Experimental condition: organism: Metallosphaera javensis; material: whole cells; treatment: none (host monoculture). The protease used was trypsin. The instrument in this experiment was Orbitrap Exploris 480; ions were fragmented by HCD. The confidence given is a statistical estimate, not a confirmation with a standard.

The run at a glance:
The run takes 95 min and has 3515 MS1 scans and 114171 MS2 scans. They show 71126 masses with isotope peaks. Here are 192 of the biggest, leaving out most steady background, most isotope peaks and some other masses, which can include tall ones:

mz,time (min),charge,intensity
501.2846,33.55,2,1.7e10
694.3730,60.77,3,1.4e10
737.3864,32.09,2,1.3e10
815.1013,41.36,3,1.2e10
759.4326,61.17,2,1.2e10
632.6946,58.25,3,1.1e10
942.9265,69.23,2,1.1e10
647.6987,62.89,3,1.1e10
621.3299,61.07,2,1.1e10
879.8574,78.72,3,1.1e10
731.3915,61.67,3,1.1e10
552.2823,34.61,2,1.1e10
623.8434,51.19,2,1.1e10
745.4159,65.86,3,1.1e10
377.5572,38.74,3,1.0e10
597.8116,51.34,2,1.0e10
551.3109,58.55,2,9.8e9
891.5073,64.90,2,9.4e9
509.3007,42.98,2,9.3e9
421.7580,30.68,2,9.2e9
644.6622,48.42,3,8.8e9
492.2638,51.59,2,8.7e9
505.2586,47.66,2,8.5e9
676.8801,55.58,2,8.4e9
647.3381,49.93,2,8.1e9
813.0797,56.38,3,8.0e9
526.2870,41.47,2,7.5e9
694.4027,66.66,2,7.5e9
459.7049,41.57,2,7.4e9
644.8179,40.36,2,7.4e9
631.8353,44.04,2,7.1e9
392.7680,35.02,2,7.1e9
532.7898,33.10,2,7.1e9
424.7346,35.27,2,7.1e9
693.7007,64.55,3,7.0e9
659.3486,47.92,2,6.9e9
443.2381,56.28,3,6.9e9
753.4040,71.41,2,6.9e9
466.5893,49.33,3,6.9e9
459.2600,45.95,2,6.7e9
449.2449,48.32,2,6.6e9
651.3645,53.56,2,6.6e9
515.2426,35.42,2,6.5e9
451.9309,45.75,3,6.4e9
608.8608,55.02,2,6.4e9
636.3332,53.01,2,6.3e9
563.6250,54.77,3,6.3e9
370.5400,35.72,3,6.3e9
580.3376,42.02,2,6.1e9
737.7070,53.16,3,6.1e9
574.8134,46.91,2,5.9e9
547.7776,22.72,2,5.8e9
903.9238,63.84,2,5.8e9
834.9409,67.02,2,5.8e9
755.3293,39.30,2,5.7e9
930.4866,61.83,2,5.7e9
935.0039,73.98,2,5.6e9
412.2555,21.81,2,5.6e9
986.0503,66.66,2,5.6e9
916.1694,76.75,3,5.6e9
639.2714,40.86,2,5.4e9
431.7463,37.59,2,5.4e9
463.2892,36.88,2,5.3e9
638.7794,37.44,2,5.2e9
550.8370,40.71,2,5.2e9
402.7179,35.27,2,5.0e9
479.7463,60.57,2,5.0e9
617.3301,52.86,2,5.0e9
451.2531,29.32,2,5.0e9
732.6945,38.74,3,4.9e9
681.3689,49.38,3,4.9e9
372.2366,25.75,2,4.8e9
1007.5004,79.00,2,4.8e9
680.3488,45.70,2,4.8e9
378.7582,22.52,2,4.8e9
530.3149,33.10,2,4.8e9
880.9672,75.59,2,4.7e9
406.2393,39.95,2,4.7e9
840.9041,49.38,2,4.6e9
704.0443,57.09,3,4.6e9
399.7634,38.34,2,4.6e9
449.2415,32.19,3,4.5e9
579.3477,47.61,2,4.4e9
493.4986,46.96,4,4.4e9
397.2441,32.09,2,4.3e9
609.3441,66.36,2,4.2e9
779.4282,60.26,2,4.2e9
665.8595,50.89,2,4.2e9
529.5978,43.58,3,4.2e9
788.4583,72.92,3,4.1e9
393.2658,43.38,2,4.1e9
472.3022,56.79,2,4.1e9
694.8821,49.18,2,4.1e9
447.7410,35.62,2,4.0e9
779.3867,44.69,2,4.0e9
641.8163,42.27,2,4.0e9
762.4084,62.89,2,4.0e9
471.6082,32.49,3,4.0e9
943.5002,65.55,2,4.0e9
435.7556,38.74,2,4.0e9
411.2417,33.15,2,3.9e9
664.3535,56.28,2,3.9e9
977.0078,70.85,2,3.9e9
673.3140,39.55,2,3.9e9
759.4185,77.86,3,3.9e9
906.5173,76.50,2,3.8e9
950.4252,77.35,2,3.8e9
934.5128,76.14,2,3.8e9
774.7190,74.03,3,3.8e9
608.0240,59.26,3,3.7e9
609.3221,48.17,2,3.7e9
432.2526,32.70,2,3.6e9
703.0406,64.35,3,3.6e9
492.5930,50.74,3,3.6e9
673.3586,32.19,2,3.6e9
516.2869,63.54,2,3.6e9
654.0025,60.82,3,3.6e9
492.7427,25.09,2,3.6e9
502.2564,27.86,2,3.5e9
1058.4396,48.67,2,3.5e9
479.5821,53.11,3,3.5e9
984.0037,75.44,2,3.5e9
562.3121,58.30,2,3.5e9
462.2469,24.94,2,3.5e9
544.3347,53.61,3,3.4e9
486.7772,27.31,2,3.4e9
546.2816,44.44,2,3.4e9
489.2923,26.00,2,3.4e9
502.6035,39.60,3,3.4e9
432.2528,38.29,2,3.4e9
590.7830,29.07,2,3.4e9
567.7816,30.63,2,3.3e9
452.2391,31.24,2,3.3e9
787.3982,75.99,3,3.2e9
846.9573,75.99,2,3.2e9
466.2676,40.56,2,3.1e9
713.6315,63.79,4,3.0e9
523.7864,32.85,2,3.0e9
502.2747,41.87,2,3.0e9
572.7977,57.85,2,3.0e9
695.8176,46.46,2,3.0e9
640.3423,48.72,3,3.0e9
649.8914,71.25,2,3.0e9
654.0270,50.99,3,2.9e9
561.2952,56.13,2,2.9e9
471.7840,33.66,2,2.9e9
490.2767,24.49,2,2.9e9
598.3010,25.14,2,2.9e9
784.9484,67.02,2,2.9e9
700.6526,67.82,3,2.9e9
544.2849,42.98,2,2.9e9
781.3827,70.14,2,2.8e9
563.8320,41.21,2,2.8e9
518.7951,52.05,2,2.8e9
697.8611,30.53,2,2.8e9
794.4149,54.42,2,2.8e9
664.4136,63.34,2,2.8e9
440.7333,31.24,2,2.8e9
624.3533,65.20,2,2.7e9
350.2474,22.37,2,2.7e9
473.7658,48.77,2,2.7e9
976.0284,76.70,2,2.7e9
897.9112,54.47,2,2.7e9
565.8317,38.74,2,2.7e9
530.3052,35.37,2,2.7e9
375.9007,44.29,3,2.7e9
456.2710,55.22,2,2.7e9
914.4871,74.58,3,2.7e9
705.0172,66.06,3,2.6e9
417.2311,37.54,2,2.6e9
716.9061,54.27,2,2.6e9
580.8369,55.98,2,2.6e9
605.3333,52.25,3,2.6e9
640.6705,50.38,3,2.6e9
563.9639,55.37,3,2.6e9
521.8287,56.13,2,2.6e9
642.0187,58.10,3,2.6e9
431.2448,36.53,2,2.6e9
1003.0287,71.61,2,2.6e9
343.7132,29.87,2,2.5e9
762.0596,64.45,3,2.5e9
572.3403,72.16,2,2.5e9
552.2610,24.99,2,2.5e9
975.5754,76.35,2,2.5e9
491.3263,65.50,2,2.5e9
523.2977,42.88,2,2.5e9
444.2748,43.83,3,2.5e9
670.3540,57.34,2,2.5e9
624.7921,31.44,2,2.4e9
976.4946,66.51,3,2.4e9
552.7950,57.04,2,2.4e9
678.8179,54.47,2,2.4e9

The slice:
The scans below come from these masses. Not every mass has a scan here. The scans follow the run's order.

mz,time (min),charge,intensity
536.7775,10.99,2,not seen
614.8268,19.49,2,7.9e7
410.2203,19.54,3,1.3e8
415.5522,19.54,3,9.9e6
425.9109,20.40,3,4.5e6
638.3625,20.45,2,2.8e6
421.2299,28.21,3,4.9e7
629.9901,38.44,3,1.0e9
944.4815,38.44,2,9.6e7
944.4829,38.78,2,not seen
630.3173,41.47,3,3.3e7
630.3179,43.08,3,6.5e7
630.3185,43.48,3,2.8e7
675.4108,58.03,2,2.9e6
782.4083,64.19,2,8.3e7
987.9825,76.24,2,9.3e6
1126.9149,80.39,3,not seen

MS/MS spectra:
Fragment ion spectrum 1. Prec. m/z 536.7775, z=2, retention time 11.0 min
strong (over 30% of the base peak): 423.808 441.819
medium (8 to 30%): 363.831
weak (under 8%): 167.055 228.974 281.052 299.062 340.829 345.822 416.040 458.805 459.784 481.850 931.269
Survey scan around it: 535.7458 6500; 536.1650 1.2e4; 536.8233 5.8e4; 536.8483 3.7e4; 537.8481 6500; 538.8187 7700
Proposed peptide: no reliable match

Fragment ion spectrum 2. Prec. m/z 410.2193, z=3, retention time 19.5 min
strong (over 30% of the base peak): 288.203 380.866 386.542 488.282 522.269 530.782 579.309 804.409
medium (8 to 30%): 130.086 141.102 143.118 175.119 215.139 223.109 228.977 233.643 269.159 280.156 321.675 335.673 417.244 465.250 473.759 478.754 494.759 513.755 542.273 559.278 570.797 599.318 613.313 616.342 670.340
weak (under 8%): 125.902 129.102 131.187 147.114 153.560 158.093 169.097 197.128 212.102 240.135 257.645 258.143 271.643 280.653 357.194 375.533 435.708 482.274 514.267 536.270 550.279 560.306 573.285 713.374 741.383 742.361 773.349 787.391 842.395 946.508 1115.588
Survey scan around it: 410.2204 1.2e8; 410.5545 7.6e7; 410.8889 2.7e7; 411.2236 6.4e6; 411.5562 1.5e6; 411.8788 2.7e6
Proposed peptide: APNK[+14.0157]GMQAEIR (highly likely, 90%)
Fragment annotation: 530.78 is y9²⁺ | 579.31 is y10²⁺ | 288.20 is y2 | 386.54 is y10³⁺ | 488.28 is y4 | 522.27 is y9-NH3²⁺ | 804.41 is y7 | 175.12 is y1 | 473.76 is y8²⁺ | 417.24 is y3 | 616.34 is y5 | 599.32 is y5-NH3 | 570.80 is y10-NH3²⁺ | 141.10 is a2 | 613.31 is b6 | 542.27 is internal PNK[+14.0157]GM | 465.25 is b5-NH3 | 158.09 is y1-NH3 | 482.27 is b5 | 169.10 is b2 | 946.51 is y8 | 212.10 is internal PN

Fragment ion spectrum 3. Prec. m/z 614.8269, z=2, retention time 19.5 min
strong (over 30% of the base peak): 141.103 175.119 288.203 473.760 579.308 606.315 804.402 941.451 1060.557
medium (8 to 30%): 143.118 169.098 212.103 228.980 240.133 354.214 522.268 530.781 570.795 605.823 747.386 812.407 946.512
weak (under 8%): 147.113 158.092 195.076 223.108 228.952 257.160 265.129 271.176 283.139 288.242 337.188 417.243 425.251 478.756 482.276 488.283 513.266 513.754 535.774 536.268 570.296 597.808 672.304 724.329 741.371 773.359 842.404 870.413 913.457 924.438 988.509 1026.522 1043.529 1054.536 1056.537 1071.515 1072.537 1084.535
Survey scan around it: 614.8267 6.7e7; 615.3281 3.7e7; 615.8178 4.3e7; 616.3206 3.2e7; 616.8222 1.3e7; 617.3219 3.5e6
Same neutral mass as scan 2, at another charge and at about the same time. Shared peaks include that scan's y2, y3, y4, y7, y8, y8²⁺, y9²⁺ and y10²⁺.
Proposed peptide: APNK[+14.0157]GMQAEIR (highly likely, 90%)
Fragment annotation: 579.31 is y10²⁺ | 804.40 is y7 | 288.20 is y2 | 941.45 is b9 | 1060.56 is y9 | 175.12 is y1 | 606.32 is p-NH3²⁺ | 473.76 is y8²⁺ | 141.10 is a2 | 530.78 is y9²⁺ | 946.51 is y8 | 605.82 is p-H2O²⁺ | 169.10 is b2 | 747.39 is y6 | 522.27 is y9-NH3²⁺ | 570.80 is y10-NH3²⁺ | 354.21 is internal PNK[+14.0157] | 212.10 is internal PN | 812.41 is b8 | 741.37 is b7 | 271.18 is y2-NH3 | 1054.54 is b10 | 257.16 is internal NK[+14.0157] | 1043.53 is y9-NH3 | 425.25 is b4 | 488.28 is y4 | 913.46 is a9 | 265.13 is b3-H2O | 482.28 is b5 | 283.14 is b3 | 417.24 is y3 | 158.09 is y1-NH3

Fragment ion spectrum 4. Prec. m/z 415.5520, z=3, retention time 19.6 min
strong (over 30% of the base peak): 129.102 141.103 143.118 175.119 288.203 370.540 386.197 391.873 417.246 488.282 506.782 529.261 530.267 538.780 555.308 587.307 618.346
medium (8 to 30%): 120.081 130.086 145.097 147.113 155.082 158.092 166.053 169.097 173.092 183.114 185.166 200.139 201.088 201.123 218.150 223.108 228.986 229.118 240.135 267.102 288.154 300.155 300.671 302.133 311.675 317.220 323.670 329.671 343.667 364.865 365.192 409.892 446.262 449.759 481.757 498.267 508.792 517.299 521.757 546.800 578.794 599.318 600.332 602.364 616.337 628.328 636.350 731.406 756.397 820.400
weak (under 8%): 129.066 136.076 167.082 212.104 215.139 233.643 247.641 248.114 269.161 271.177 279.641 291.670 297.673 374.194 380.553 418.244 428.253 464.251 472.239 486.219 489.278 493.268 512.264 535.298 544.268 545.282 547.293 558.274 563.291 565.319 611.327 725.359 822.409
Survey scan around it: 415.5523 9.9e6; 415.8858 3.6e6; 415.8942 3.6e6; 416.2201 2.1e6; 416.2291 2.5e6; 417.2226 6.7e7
Against scan 3, the neutral mass is about 15.99 Da heavier. The peaks in common include scan 3's b2, y1, y2, y3 and y4. Shifted by that mass, divided by the ion's charge: scan 3's y7 to 820.40, y8²⁺ to 481.76, y9²⁺ to 538.78, y10²⁺ to 587.31.
Proposed peptide: APNK[+14.0157]GM[+15.9949]QAEIR (highly likely, 90%)
Fragment annotation: 538.78 is y9²⁺ | 506.78 is y9-CH4SO²⁺ | 391.87 is y10³⁺ | 288.20 is y2 | 555.31 is y10-CH4SO²⁺ | 175.12 is y1 | 587.31 is y10²⁺ | 141.10 is a2 | 488.28 is y4 | 530.27 is y9-NH3²⁺ | 417.25 is y3 | 756.40 is y7-CH4SO | 481.76 is y8²⁺ | 616.34 is y5 | 449.76 is y8-CH4SO²⁺ | 169.10 is b2 | 158.09 is y1-NH3 | 820.40 is y7 | 599.32 is y5-NH3 | 578.79 is y10-NH3²⁺ | 271.18 is y2-NH3 | 558.27 is internal PNK[+14.0157]GM[+15.9949]

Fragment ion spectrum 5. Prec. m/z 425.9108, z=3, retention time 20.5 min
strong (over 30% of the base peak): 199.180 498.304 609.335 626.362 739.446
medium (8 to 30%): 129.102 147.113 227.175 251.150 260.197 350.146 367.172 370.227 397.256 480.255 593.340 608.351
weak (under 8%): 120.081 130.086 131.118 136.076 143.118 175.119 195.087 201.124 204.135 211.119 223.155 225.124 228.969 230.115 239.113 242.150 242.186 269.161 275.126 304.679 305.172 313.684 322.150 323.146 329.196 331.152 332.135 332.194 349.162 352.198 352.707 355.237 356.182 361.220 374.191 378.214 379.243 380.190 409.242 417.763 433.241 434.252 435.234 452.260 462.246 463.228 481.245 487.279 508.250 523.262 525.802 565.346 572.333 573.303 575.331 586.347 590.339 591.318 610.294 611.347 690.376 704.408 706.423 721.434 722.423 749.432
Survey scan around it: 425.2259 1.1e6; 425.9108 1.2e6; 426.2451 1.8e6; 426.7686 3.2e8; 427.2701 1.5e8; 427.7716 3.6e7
Proposed peptide: HHVLVVGTTGAGK (highly likely, 90%)
Fragment annotation: 147.11 is y1 | 129.10 is y1-H2O | 130.09 is y1-NH3 | 487.28 is b4 | 586.35 is b5 | 275.13 is b2 | 374.19 is b3 | 573.30 is y7-H2O | 332.19 is y4 | 433.24 is y5 | 204.14 is y2 | 356.18 is b3-H2O | 690.38 is y8

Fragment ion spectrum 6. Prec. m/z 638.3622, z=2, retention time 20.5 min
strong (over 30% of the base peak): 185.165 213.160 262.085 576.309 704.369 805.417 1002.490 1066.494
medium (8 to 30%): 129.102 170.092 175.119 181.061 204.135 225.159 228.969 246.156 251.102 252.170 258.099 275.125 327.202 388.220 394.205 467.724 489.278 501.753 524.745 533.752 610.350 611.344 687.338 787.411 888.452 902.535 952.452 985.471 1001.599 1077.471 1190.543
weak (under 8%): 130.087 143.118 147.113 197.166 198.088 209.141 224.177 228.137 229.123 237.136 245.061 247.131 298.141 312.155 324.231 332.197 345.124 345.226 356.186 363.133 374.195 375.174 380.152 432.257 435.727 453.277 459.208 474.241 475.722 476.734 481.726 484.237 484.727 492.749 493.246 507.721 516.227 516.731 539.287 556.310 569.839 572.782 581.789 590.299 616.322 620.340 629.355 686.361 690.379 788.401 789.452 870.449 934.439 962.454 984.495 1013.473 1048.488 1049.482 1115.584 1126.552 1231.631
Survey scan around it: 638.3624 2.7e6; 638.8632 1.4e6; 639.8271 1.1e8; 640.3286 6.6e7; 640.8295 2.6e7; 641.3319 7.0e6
Same neutral mass as scan 5, in a different charge state and at about the same time. Recurring here: scan 5's b2, b3, y1, y2, y4 and y8.
Proposed peptide: HHVLVVGTTGAGK (highly likely, 90%)
Fragment annotation: 275.13 is b2 | 129.10 is y1-H2O | 1001.60 is y11 | 902.54 is y10 | 204.14 is y2 | 356.19 is b3-H2O | 147.11 is y1 | 690.38 is y8 | 569.84 is y12²⁺ | 789.45 is y9 | 247.13 is a2 | 130.09 is y1-NH3 | 556.31 is b12-H2O²⁺ | 374.20 is b3 | 629.36 is p-H2O²⁺ | 332.20 is y4

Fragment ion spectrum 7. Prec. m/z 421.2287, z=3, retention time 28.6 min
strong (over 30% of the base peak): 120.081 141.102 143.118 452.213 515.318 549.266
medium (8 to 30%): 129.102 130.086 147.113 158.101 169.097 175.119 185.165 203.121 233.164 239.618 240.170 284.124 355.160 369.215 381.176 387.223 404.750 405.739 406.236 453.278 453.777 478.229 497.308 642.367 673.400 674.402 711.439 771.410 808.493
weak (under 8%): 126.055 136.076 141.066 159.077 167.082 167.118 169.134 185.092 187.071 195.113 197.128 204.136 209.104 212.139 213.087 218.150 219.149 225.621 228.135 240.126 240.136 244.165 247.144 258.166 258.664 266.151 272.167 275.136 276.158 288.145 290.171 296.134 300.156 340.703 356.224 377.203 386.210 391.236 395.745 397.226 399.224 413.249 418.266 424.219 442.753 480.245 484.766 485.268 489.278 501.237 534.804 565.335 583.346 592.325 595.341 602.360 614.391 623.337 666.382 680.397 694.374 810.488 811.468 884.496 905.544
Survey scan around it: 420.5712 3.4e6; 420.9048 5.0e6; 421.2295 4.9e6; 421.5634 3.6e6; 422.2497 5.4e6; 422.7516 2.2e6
Proposed peptide: MVFIEGAKNPR (highly likely, 90%)
Fragment annotation: 120.08 is imm(F) | 771.41 is y7 | 203.12 is a2 | 175.12 is y1 | 642.37 is y6 | 386.21 is y3 | 884.50 is y8 | 442.75 is y8²⁺ | 272.17 is y2 | 377.20 is y7-H2O²⁺

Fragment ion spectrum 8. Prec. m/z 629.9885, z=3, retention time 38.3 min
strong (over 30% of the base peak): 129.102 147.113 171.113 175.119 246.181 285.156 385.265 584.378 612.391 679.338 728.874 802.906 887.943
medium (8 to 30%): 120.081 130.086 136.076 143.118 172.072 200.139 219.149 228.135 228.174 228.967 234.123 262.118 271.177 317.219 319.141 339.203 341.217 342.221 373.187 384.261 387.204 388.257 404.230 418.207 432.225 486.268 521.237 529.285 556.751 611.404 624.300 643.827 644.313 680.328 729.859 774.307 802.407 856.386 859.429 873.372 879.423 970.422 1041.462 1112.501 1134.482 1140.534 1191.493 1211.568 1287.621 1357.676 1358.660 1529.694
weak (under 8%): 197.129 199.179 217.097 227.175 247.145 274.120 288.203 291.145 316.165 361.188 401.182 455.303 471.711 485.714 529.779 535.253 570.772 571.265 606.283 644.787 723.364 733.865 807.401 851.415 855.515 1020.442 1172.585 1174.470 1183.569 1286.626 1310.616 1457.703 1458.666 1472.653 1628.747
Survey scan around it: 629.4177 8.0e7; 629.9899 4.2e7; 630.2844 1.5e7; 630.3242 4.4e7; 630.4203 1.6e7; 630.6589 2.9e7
Proposed peptide: IGNFVANDSDRDPVAAVK (almost certain, 99%)
Fragment annotation: 679.34 is y13²⁺ | 887.94 is y17²⁺ | 728.87 is y14²⁺ | 147.11 is y1 | 285.16 is b3 | 584.38 is y6 | 171.11 is b2 | 129.10 is y1-H2O | 246.18 is y2 | 802.91 is y15²⁺ M+1 | 120.08 is imm(F) | 130.09 is y1-NH3 | 802.41 is y15²⁺ | 234.12 is internal NF-CO | 319.14 is internal GNF | 388.26 is y4 | 317.22 is y3 | 643.83 is y12²⁺ | 143.12 is a2 | 341.22 is internal VAAV | 1357.68 is y13 | 879.42 is y17-NH3²⁺ | 404.23 is a4 | 172.07 is internal GN | 859.43 is y16²⁺ | 262.12 is internal NF | 219.15 is internal FV-CO | 339.20 is internal PVAA | 432.23 is b4 | 1287.62 is y12 M+1 | 418.21 is internal GNFV | 529.29 is y10²⁺ | 1286.63 is y12 | 855.52 is y8 | 247.15 is internal FV | 197.13 is internal PV | 1172.59 is y11 | 361.19 is internal NFV

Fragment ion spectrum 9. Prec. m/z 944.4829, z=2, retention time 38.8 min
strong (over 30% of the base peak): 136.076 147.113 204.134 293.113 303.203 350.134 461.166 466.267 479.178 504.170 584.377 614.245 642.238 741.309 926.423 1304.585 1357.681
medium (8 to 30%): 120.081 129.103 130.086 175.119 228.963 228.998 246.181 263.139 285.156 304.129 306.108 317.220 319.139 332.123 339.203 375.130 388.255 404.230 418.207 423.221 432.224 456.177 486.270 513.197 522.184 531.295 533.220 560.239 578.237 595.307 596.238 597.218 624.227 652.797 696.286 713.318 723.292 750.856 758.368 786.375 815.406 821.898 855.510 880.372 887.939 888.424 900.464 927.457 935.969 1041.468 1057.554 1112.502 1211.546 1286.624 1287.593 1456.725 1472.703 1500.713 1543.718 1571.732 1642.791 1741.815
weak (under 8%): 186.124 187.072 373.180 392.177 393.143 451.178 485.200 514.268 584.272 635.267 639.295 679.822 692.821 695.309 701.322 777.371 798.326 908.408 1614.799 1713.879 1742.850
The same neutral mass as scan 8, at another charge and at about the same time. The peaks in common include scan 8's y2, y3, y4, y6, y8, y12, y13 and y17²⁺.
Proposed peptide: IGNFVANDSDRDPVAAVK (almost certain, 99%)
Fragment annotation: 1304.59 is b12 | 1357.68 is y13 | 584.38 is y6 | 147.11 is y1 | 129.10 is y1-H2O | 285.16 is b3 | 246.18 is y2 | 317.22 is y3 | 1642.79 is b16 | 1571.73 is b15 | 750.86 is b14²⁺ | 1057.55 is y10 | 1456.73 is y14 | 388.26 is y4 | 1286.62 is y12 | 130.09 is y1-NH3 | 432.22 is b4 | 821.90 is b16²⁺ | 786.38 is b15²⁺ | 319.14 is internal GNF | 404.23 is a4 | 652.80 is b12²⁺ | 418.21 is internal GNFV | 1500.71 is b14 | 339.20 is internal PVAA | 887.94 is y17²⁺ | 935.97 is p-NH3²⁺ | 855.51 is y8 | 531.30 is b5 | 120.08 is imm(F) | 1472.70 is a14 | 701.32 is b13²⁺ | 514.27 is b5-NH3 | 777.37 is b15-H2O²⁺ | 692.82 is b13-NH3²⁺

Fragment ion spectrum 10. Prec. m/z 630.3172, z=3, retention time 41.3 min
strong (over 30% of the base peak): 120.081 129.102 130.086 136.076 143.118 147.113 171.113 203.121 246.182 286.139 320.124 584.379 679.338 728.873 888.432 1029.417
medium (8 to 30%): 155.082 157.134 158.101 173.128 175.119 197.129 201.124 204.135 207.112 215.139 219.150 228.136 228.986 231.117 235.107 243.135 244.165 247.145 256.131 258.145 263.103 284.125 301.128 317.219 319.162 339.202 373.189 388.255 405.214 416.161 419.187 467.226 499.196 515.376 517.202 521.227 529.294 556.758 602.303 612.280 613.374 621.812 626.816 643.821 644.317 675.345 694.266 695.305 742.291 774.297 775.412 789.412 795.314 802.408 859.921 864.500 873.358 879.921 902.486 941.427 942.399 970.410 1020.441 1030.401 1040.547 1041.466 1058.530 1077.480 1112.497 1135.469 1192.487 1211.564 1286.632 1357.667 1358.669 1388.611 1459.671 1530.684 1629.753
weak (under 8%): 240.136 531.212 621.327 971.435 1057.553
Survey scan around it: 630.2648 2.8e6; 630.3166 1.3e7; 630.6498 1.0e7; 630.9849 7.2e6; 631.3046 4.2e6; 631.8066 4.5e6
Relative to scan 9, the neutral mass is about 0.98 Da heavier. Recurring here: scan 9's y1, y2, y3, y4, y6, y12 and y13. Shifted by that mass, divided by the ion's charge: that scan's b3 to 286.14, y17²⁺ to 888.43.
Proposed peptide: IGN[+0.9840]FVANDSDRDPVAAVK (almost certain, 99%)
Fragment annotation: 147.11 is y1 | 888.43 is y17²⁺ | 120.08 is imm(F) | 129.10 is y1-H2O | 679.34 is y13²⁺ | 286.14 is b3 | 171.11 is b2 | 728.87 is y14²⁺ | 584.38 is y6 | 130.09 is y1-NH3 | 143.12 is a2 | 246.18 is y2 | 320.12 is internal GN[+0.9840]F | 859.92 is y16²⁺ | 802.41 is y15²⁺ | 388.26 is y4 | 317.22 is y3 | 244.17 is y5²⁺ | 1358.67 is y13 M+1 | 1357.67 is y13 | 339.20 is internal PVAA | 644.32 is y12²⁺ M+1 | 643.82 is y12²⁺ | 1286.63 is y12 | 879.92 is y17-NH3²⁺ | 258.15 is a3 | 1040.55 is y10-NH3

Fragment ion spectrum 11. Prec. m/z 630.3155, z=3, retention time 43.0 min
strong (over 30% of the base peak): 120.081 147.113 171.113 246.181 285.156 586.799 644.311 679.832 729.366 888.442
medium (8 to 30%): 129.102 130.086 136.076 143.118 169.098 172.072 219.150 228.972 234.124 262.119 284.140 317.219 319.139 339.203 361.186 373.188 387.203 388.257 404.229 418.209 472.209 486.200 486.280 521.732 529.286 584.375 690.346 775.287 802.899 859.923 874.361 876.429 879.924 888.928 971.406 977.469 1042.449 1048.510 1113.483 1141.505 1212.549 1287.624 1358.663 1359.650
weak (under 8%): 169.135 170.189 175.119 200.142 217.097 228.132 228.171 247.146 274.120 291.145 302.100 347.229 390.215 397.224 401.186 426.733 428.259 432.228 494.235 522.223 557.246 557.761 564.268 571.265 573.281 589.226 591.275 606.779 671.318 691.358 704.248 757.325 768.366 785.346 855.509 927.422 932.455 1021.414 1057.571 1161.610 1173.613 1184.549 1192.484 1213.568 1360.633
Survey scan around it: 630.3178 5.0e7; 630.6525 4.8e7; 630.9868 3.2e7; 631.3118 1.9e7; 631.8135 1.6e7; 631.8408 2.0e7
The same precursor as scan 10, but 2 min later. A modification may sit on another residue here, which would move the fragments between the two sites. Recurring here: that scan's b2, y1, y2, y3, y4, y6, y16²⁺ and y17²⁺.
Proposed peptide: IGNFVAN[+0.9840]DSDRDPVAAVK (almost certain, 99%)
Fragment annotation: 679.83 is y13²⁺ | 147.11 is y1 | 285.16 is b3 | 729.37 is y14²⁺ | 171.11 is b2 | 644.31 is y12²⁺ | 586.80 is y11²⁺ | 120.08 is imm(F) | 888.44 is y17²⁺ | 246.18 is y2 | 584.38 is y6 | 234.12 is internal NF-CO | 319.14 is internal GNF | 129.10 is y1-H2O | 1358.66 is y13 | 130.09 is y1-NH3 | 802.90 is y15²⁺ | 529.29 is y10²⁺ | 404.23 is a4 | 388.26 is y4 | 317.22 is y3 | 172.07 is internal GN | 1287.62 is y12 | 143.12 is a2 | 219.15 is internal FV-CO | 262.12 is internal NF | 339.20 is internal PVAA | 361.19 is internal NFV | 879.92 is y17-NH3²⁺ | 859.92 is y16²⁺ | 418.21 is internal GNFV | 247.15 is internal FV | 432.23 is b4 | 428.26 is y8²⁺ | 1057.57 is y10 | 228.17 is y2-H2O | 855.51 is y8 | 671.32 is y13-NH3²⁺ | 302.10 is internal AN[+0.9840]D

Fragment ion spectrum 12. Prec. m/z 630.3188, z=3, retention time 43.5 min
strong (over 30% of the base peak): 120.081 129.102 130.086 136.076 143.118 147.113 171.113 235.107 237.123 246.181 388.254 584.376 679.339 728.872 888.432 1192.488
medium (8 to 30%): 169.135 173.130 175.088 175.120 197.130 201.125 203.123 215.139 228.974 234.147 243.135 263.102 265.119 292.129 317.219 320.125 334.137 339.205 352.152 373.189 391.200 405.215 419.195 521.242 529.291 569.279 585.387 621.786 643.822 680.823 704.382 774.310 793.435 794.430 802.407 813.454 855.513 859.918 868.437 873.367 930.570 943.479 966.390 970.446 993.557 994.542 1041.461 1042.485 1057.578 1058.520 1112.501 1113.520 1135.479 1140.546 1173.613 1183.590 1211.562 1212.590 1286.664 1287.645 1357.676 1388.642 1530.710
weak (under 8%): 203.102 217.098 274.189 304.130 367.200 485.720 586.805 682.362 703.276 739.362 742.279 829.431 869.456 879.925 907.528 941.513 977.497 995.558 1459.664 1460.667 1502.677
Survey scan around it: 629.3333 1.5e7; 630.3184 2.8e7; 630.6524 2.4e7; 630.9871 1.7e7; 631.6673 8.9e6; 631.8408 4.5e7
Same precursor as scan 10, but 2 min later. Shared peaks include scan 10's y6, y12²⁺, y13, y13²⁺, y14²⁺, y15²⁺, y16²⁺ and y17²⁺.
Proposed peptide: IGN[+0.9840]FVANDSDRDPVAAVK (almost certain, 99%)
Fragment annotation: 888.43 is y17²⁺ | 147.11 is y1 | 120.08 is imm(F) | 679.34 is y13²⁺ | 129.10 is y1-H2O | 728.87 is y14²⁺ | 584.38 is y6 | 130.09 is y1-NH3 | 171.11 is b2 | 388.25 is y4 | 143.12 is a2 | 246.18 is y2 | 802.41 is y15²⁺ | 317.22 is y3 | 859.92 is y16²⁺ | 320.13 is internal GN[+0.9840]F | 1357.68 is y13 | 529.29 is y10²⁺ | 1057.58 is y10 | 643.82 is y12²⁺ | 855.51 is y8 | 419.20 is internal GN[+0.9840]FV | 339.21 is internal PVAA | 879.93 is y17-NH3²⁺ | 586.81 is y11²⁺

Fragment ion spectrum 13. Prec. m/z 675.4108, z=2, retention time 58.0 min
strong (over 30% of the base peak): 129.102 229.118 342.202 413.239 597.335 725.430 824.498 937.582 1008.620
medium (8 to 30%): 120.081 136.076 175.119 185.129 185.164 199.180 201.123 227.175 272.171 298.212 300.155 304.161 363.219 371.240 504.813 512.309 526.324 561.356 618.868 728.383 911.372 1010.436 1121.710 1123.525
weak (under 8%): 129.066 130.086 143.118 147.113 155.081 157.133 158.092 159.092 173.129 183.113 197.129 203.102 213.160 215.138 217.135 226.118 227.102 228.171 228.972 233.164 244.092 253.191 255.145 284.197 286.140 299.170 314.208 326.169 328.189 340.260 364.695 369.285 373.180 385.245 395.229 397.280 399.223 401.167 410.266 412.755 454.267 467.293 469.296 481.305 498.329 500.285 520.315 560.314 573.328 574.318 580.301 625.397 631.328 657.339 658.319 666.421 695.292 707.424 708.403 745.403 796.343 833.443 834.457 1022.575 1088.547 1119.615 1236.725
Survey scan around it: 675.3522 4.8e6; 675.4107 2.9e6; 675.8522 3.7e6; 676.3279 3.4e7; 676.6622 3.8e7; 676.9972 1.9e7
Proposed peptide: IDIALVKPEVPR (almost certain, 99%)
Fragment annotation: 597.34 is y5 | 824.50 is y7 | 725.43 is y6 | 413.24 is b4 | 937.58 is y8 | 1008.62 is y9 | 342.20 is b3 | 229.12 is b2 | 300.16 is internal DIA | 561.36 is y10²⁺ | 504.81 is y9²⁺ | 175.12 is y1 | 185.13 is internal IA | 201.12 is a2 | 618.87 is y11²⁺ | 371.24 is y3 | 526.32 is b5 | 272.17 is y2 | 298.21 is internal IAL | 1121.71 is y10 | 363.22 is y6²⁺ | 185.16 is internal LV-CO | 469.30 is y8²⁺ | 157.13 is internal IA-CO | 255.15 is y2-NH3 | 1236.73 is y11 | 498.33 is a5 | 228.17 is internal VK | 385.25 is a4 | 284.20 is internal ALV | 213.16 is internal LV | 314.21 is a3 | 397.28 is internal IALV | 326.17 is internal PEV | 708.40 is y6-NH3 | 454.27 is internal VKPE | 625.40 is b6 | 227.10 is internal PE | 500.29 is y4 | 395.23 is b4-H2O | 707.42 is y6-H2O | 197.13 is internal VP | 158.09 is y1-NH3 | 412.76 is y7²⁺

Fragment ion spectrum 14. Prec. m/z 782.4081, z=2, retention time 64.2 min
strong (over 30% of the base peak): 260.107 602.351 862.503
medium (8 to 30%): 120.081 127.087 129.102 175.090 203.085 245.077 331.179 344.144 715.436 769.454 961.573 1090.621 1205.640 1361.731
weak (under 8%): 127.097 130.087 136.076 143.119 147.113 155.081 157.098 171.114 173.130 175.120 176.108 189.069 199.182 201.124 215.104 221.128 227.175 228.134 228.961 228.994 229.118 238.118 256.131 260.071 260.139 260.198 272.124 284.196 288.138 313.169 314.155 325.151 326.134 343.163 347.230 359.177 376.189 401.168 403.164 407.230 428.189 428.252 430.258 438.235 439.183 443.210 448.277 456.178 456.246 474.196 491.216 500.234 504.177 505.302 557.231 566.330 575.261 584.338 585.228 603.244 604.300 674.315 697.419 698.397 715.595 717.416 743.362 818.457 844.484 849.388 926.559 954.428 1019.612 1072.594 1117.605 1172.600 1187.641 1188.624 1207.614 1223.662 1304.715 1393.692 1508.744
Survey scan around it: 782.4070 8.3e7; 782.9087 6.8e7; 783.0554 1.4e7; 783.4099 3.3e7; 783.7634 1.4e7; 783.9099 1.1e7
Proposed peptide: unknown

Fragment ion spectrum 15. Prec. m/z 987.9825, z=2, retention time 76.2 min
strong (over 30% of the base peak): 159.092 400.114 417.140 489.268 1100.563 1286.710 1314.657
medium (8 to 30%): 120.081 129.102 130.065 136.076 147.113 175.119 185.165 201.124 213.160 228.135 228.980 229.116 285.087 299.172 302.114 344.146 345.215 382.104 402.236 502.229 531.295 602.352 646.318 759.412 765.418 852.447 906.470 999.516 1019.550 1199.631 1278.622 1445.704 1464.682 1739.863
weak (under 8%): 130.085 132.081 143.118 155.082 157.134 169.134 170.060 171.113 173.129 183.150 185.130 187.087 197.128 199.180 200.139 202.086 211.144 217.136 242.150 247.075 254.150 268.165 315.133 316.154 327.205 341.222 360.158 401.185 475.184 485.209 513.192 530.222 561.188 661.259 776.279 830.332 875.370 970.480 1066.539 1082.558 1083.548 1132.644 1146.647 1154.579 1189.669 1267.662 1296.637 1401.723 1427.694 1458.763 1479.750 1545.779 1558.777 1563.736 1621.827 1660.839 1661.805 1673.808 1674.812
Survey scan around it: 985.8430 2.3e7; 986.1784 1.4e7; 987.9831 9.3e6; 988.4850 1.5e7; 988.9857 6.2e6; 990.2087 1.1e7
Proposed peptide: GAWDSGDPGLLFIDEINR (almost certain, 99%)
Fragment annotation: 159.09 is imm(W) | 1286.71 is y11 | 906.47 is y7 | 120.08 is imm(F) | 175.12 is y1 | 1019.55 is y8 | 531.30 is y4 | 646.32 is y5 | 759.41 is y6 | 1545.78 is y14 | 1458.76 is y13 | 1189.67 is y10 | 268.17 is internal PGL | 1660.84 is y15 | 1401.72 is y12 | 1132.64 is y9

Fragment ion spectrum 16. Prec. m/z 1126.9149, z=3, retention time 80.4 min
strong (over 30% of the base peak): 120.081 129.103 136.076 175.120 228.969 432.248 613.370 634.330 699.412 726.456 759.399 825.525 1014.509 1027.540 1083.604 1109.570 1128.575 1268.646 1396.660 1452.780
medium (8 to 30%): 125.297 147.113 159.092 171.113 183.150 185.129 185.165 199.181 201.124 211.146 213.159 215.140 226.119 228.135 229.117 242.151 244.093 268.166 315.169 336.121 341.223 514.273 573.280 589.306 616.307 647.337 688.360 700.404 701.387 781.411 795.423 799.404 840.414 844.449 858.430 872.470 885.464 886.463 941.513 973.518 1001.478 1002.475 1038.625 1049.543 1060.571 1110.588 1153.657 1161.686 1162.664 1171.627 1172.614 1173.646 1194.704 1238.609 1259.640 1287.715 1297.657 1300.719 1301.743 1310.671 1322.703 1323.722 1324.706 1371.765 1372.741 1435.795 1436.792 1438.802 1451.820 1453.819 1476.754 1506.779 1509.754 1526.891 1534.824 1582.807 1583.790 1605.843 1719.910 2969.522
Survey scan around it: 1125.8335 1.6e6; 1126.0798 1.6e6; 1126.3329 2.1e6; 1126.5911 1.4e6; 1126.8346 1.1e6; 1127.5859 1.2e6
Proposed peptide: GYTVNVPLPPGTADDAYIYAFDNVVIPLLDR (highly likely, 90%)
Fragment annotation: 613.37 is y5 | 136.08 is imm(Y) | 825.53 is y7 | 175.12 is y1 | 120.08 is imm(F) | 726.46 is y6 | 759.40 is y13-NH3²⁺ | 634.33 is b6 | 1038.63 is y9 | 1153.66 is y10 | 1300.72 is y11 | 616.31 is b6-H2O | 1371.77 is y12 | 844.45 is b8 | 1534.82 is y13 | 315.17 is internal TVN | 1259.64 is y23-NH3²⁺ | 1324.71 is y24²⁺ | 941.51 is b9

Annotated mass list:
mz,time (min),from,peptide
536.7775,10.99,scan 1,unassigned
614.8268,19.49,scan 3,APNK[+14.0157]GMQAEIR
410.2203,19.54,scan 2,APNK[+14.0157]GMQAEIR
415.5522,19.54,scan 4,APNK[+14.0157]GM[+15.9949]QAEIR
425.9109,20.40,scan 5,HHVLVVGTTGAGK
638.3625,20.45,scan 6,HHVLVVGTTGAGK
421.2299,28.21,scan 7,MVFIEGAKNPR
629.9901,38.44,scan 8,IGNFVANDSDRDPVAAVK
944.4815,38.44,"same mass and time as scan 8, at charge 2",IGNFVANDSDRDPVAAVK
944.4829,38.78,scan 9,IGNFVANDSDRDPVAAVK
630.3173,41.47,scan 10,IGN[+0.9840]FVANDSDRDPVAAVK
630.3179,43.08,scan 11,IGNFVAN[+0.9840]DSDRDPVAAVK
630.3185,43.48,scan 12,IGN[+0.9840]FVANDSDRDPVAAVK
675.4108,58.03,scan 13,IDIALVKPEVPR
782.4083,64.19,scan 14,unassigned
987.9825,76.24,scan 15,GAWDSGDPGLLFIDEINR
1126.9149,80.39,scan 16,GYTVNVPLPPGTADDAYIYAFDNVVIPLLDR